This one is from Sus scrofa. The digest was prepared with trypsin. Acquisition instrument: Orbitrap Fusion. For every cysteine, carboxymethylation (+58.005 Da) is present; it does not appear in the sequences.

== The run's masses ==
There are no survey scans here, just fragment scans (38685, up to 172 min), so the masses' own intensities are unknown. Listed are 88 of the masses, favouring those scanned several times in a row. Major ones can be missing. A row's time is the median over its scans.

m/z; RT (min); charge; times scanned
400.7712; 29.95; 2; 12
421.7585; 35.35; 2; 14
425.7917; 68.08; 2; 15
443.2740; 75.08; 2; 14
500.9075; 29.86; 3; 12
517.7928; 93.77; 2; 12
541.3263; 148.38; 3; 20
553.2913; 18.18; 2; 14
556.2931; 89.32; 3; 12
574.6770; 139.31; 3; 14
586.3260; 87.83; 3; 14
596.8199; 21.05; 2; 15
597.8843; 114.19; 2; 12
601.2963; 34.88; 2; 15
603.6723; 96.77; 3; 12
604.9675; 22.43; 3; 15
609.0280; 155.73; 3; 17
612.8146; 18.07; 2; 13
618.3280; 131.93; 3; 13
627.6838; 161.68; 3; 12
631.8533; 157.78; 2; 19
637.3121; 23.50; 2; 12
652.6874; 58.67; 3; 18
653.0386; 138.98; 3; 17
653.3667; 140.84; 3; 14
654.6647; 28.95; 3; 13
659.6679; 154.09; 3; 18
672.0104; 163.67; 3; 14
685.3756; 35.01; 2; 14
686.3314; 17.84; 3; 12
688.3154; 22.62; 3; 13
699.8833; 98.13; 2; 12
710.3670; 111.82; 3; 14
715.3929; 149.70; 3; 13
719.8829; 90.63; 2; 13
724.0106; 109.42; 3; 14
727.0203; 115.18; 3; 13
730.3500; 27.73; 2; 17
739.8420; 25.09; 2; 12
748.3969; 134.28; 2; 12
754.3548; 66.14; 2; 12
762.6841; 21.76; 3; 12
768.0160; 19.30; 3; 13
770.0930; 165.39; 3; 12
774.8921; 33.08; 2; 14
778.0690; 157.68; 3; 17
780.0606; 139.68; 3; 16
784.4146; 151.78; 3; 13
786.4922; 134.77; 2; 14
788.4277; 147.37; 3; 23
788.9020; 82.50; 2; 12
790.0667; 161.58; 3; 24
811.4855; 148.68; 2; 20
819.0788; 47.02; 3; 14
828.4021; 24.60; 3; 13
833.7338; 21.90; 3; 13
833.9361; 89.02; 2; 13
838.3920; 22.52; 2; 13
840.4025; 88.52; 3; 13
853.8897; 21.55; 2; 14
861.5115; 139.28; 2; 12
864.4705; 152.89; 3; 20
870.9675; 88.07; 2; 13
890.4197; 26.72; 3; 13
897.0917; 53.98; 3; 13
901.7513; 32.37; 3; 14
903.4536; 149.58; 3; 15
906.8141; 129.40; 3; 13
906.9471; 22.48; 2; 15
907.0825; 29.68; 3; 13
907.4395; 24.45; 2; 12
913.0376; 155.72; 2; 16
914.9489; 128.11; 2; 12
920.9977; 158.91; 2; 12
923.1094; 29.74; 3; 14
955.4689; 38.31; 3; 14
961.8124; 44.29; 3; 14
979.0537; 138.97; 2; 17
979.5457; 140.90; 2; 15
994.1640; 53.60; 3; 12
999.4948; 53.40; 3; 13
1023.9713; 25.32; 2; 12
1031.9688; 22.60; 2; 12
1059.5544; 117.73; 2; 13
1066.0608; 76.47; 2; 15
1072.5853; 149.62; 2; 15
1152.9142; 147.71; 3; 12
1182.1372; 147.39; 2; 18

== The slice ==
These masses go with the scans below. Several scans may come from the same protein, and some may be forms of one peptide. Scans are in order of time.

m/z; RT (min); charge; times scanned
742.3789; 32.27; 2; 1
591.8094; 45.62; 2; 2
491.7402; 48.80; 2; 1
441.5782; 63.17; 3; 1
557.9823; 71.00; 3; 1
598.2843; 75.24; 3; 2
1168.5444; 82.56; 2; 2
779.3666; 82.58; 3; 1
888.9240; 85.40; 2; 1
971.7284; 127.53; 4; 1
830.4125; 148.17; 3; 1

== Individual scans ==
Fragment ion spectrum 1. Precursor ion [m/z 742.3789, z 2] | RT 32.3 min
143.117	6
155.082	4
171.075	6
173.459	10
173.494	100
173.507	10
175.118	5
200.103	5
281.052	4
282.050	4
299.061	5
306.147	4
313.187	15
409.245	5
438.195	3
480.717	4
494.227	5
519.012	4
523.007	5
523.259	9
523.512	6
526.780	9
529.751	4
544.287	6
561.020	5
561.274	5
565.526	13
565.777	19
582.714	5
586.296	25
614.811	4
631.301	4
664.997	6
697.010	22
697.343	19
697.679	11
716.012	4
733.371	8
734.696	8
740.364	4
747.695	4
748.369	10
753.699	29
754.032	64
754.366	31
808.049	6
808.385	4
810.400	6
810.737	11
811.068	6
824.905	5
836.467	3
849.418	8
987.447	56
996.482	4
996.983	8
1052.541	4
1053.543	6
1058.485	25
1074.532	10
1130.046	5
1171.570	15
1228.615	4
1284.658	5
Peak assignments:
175.12 y1+ +R
987.45 y9+
494.23 y9++
1058.49 y10+ +A
529.75 y10++
1171.57 y11+ +I
586.30 y11++
1284.66 y12+ +L
200.10 b2+ +QA
313.19 b3+ +L
409.25 b4-NH3+
733.37 precursor-H2O++
Sequence: QALIAPGDAESQQR, 90%

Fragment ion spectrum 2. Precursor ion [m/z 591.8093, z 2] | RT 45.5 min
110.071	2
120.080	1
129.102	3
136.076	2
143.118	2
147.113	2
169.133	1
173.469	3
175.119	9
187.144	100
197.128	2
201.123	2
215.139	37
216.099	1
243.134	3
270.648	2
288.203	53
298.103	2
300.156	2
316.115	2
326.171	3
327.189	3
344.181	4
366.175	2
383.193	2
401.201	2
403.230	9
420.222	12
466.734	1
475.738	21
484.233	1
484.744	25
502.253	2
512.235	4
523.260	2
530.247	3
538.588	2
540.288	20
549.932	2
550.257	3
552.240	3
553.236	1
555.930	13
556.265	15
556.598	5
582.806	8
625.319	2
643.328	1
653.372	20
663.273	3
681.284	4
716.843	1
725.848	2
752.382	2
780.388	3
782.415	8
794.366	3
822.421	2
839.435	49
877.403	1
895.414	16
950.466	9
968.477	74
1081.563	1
Peak assignments:
175.12 y1+ +R
288.20 y2+ +L
403.23 y3+ +D
540.29 y4+ +H
653.37 y5+ +L
327.19 y5++
782.42 y6+ +E
839.44 y7+ +G
420.22 y7++
968.48 y8+ +E
484.74 y8++
1081.56 y9+ +L
215.14 b2+ +TL
344.18 b3+ +E
401.20 b4+ +G
530.25 b5+ +E
643.33 b6+ +L
780.39 b7+ +H
895.41 b8+ +D
523.26 y4-NH3+
950.47 y8-H2O+
475.74 y8-H2O++
197.13 b2-H2O+
326.17 b3-H2O+
383.19 b4-H2O+
512.24 b5-H2O+
625.32 b6-H2O+
877.40 b8-H2O+
187.14 a2+
502.25 a5+
582.81 precursor-H2O++
243.13 LE internal
298.10 EGE-H2O internal
300.16 LEG internal
316.12 EGE internal
366.18 LHD internal
110.07 immonium H
Sequence: TLEGELHDLR, 99%

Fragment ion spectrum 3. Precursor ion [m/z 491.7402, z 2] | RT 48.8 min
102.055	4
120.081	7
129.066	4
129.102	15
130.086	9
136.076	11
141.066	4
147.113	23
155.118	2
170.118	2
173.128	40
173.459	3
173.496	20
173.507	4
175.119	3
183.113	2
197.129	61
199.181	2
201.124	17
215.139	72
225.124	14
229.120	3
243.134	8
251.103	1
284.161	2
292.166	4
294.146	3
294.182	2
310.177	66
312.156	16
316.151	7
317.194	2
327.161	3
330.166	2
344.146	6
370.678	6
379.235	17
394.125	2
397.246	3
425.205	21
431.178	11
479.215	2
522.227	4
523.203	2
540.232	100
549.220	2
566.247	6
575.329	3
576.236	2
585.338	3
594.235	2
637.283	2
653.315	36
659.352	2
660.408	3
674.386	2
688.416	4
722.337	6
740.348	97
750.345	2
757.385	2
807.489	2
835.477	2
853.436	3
Peak assignments:
147.11 y1+ +K
310.18 y2+ +Y
425.21 y3+ +D
540.23 y4+ +D
653.32 y5+ +L
327.16 y5++
740.35 y6+ +S
370.68 y6++
853.44 y7+ +L
243.13 b2+ +EL
330.17 b3+ +S
129.10 y1-H2O+
130.09 y1-NH3+
292.17 y2-H2O+
522.23 y4-H2O+
523.20 y4-NH3+
722.34 y6-H2O+
225.12 b2-H2O+
312.16 b3-H2O+
102.06 a1+
215.14 a2+
173.13 LS-CO internal
183.11 LS-H2O internal
201.12 LS internal
229.12 LD internal
316.15 SLD internal
344.15 LDD internal
394.13 DDY internal
431.18 SLDD internal
136.08 immonium Y
Sequence: ELSLDDYK, 99%

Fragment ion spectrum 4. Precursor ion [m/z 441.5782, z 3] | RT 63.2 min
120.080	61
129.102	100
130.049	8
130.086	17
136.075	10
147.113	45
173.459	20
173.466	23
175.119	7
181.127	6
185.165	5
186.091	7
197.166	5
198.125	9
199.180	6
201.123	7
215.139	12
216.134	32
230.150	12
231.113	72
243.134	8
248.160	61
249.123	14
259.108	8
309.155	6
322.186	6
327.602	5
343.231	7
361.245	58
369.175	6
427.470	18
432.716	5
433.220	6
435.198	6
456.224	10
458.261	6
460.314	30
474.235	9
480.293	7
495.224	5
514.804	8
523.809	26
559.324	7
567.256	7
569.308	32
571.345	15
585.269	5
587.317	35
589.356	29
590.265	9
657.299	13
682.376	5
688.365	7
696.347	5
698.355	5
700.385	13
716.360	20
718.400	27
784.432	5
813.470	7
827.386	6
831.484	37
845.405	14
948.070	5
Peak assignments:
147.11 y1+ +K
248.16 y2+ +T
361.25 y3+ +L
181.13 y3++
460.31 y4+ +V
589.36 y5+ +E
718.40 y6+ +E
831.48 y7+ +L
480.29 y8++ +K
523.81 y9++ +S
129.10 y1-H2O+
130.09 y1-NH3+
230.15 y2-H2O+
343.23 y3-H2O+
571.35 y5-H2O+
700.39 y6-H2O+
813.47 y7-H2O+
514.80 y9-H2O++
259.11 b2-H2O+
474.24 b4-H2O+
587.32 b5-H2O+
716.36 b6-H2O+
845.41 b7-H2O+
249.12 a2+
198.13 SK-H2O internal
215.14 LT internal
216.13 SK internal
243.13 LE internal
458.26 SKLE internal
120.08 immonium F
Sequence: EFSKLEEVLTK, 99%

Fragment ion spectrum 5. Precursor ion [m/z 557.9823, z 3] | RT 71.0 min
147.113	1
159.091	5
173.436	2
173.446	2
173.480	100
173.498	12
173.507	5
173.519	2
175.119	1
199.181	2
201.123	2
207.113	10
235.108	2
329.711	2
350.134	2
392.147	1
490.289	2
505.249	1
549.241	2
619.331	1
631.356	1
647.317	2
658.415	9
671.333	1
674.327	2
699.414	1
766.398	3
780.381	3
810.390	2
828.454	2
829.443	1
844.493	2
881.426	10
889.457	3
Peak assignments:
147.11 y1+ +K
658.42 y6+
329.71 y6++
844.49 y7+ +W
699.41 b6+
828.45 b7+ +E
159.09 immonium W
Sequence: TKEVLQEWPLTTVK, 90%

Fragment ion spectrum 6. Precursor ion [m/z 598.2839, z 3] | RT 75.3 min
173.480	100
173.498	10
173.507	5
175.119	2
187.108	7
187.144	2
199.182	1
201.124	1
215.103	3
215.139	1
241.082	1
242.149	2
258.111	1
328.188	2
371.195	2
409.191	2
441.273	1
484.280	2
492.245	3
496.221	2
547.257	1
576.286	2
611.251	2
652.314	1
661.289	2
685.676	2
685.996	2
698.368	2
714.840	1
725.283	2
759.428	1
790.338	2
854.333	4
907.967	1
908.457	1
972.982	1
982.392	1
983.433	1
Peak assignments:
175.12 y1+ +R
409.19 y3+ +SM[Oxidation]
496.22 y4+ +S
611.25 y5+ +D
725.28 y6+ +N
854.33 y7+ +E
982.39 y8+ +Q
215.10 b2+ +DV
328.19 b3+ +I
441.27 b4+ +L
698.37 b6+ +QE
661.29 y6-CH4SO+
790.34 y7-CH4SO+
187.11 a2+
Sequence: DVILQELQENDSSM[Oxidation]R, 99%

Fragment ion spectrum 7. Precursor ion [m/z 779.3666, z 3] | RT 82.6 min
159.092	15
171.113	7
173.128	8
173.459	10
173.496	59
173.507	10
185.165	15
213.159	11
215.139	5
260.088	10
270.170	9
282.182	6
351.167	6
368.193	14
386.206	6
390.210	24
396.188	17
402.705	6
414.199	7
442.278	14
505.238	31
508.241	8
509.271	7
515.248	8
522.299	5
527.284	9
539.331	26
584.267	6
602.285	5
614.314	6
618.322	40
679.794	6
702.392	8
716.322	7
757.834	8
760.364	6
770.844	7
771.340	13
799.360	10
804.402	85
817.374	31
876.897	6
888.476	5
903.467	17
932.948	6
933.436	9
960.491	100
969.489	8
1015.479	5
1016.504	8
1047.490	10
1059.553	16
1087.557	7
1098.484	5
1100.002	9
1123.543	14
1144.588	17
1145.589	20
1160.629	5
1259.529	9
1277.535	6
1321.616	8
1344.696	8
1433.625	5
Peak assignments:
390.21 y4+
505.24 y5+ +D
618.32 y6+ +I
804.40 y7+ +W
402.71 y7++
903.47 y8+ +V
960.49 y9+ +G
1059.55 y10+ +V
1321.62 y12+ +CT
760.36 y14++ +PT
171.11 b2+ +VA
515.25 b5+ +SEQ
602.29 b6+ +S
817.37 b8+ +SQ
1015.48 b10+ +PT
1277.54 b12+ +CT
1433.63 b14+ +VG
584.27 b6-H2O+
799.36 b8-H2O+
1259.53 b12-H2O+
414.20 SQPT internal
159.09 immonium W
Sequence: VASEQSSQPTCTVGVWIDAGSR, 98%

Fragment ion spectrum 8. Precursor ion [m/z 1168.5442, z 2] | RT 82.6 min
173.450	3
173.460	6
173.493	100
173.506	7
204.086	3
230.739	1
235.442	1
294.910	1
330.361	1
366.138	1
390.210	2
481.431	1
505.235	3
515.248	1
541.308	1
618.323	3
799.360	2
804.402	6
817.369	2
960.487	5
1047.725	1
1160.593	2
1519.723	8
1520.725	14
Same neutral mass as scan 7, in a different charge state and at about the same time. Shared peaks include scan 7's b5+, b8+, y4+, y5+, y6+, y7+ and y9+.
Peak assignments:
390.21 y4+
505.24 y5+ +D
618.32 y6+ +I
804.40 y7+ +W
960.49 y9+ +GV
1160.59 y11+ +TV
1519.72 y14+ +PTC
515.25 b5+
817.37 b8+ +SSQ
799.36 b8-H2O+
1520.73 y14+ isotope
Sequence: VASEQSSQPTCTVGVWIDAGSR, 90%

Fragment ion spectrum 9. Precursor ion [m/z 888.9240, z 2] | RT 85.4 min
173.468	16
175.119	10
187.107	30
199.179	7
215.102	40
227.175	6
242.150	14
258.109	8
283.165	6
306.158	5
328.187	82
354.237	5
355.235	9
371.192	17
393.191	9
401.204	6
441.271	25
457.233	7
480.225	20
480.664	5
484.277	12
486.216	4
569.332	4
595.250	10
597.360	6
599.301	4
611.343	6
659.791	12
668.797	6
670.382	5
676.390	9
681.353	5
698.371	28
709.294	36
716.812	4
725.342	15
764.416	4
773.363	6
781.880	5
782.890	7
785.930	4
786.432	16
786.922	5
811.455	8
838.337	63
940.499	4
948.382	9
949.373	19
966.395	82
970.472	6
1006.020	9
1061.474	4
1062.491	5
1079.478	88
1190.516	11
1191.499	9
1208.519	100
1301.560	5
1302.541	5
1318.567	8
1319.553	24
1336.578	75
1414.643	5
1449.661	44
Relative to scan 6, this peptide measures about 16.00 Da lighter. Shared peaks include that scan's b2+, b3+, b4+, b6+ and y1+. Shifted by that mass: that scan's y3+ to 393.19, y4+ to 480.23, y5+ to 595.25, y6+ to 709.29, y7+ to 838.34.
Peak assignments:
175.12 y1+ +R
306.16 y2+ +M
393.19 y3+ +S
480.23 y4+ +S
595.25 y5+ +D
709.29 y6+ +N
838.34 y7+ +E
966.40 y8+ +Q
1079.48 y9+ +L
1208.52 y10+ +E
1336.58 y11+ +Q
668.80 y11++
1449.66 y12+ +L
725.34 y12++
781.88 y13++ +I
215.10 b2+ +DV
328.19 b3+ +I
441.27 b4+ +L
569.33 b5+ +Q
698.37 b6+ +E
811.46 b7+ +L
948.38 y8-H2O+
949.37 y8-NH3+
1061.47 y9-H2O+
1190.52 y10-H2O+
1191.50 y10-NH3+
1318.57 y11-H2O+
1319.55 y11-NH3+
659.79 y11-H2O++
773.36 y13-NH3++
187.11 a2+
670.38 a6+
199.18 IL-CO internal
227.18 IL internal
242.15 LQ internal
258.11 QE internal
355.24 ILQ internal
371.19 LQE internal
484.28 ILQE internal
Sequence: DVILQELQENDSSMR, 99%

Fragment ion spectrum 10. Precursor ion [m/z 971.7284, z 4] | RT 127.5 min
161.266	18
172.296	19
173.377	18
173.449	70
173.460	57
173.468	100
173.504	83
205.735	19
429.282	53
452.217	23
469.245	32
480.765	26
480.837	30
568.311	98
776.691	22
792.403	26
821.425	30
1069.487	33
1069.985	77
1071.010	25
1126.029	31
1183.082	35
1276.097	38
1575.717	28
Peak assignments:
429.28 y4+
1069.49 y18++
1126.03 y19++ +I
469.25 b5+
568.31 b6+ +V
452.22 b5-NH3+
1069.99 y18++ isotope
Sequence: NPSGLVPVLENSQGQLIYESAITCEYLDEAYPGKK, 60%

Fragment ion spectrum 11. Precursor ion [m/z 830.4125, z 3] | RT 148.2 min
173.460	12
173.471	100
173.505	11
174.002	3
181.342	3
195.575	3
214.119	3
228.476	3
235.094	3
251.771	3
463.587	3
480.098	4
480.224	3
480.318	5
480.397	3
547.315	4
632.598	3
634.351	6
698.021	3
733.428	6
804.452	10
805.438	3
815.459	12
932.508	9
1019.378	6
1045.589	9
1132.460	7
Peak assignments:
547.32 y5+
634.35 y6+ +S
804.45 y8+ +AV
932.51 y9+ +Q
1045.59 y10+ +L
1019.38 b9+
1132.46 b10+ +I
Sequence: VSEESEDQDIVNVLQAVSESLAK, 90%

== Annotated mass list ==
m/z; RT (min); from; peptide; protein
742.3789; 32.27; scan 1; QALIAPGDAESQQR; TLN2
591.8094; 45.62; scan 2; TLEGELHDLR; LMNA
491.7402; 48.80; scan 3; ELSLDDYK; PRDX3
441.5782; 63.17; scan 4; EFSKLEEVLTK; GSTO1
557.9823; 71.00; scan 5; TKEVLQEWPLTTVK; TLN2
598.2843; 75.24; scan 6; DVILQELQENDSSM[Oxidation]R; UQCRC1
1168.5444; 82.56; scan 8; VASEQSSQPTCTVGVWIDAGSR; UQCRC1
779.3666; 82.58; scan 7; VASEQSSQPTCTVGVWIDAGSR; UQCRC1
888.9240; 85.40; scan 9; DVILQELQENDSSMR; UQCRC1
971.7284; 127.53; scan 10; NPSGLVPVLENSQGQLIYESAITCEYLDEAYPGKK (uncertain); GSTO1, if the peptide is right
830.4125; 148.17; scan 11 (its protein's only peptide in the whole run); VSEESEDQDIVNVLQAVSESLAK; GCC2 (rests on one peptide)

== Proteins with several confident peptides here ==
- Scans 1 and 5: 2 peptides of Talin 2 (TLN2, A0A8D1AWZ4). These scans cover residues 347-360 and 1173-1186 of its 2542 residues.
- Scans 6, 7, 8 and 9: 2 peptides of Cytochrome b-c1 complex subunit 1, mitochondrial (UQCRC1, A0A8D1W7V9). These scans cover residues 60-81 and 167-181 of its 527 residues.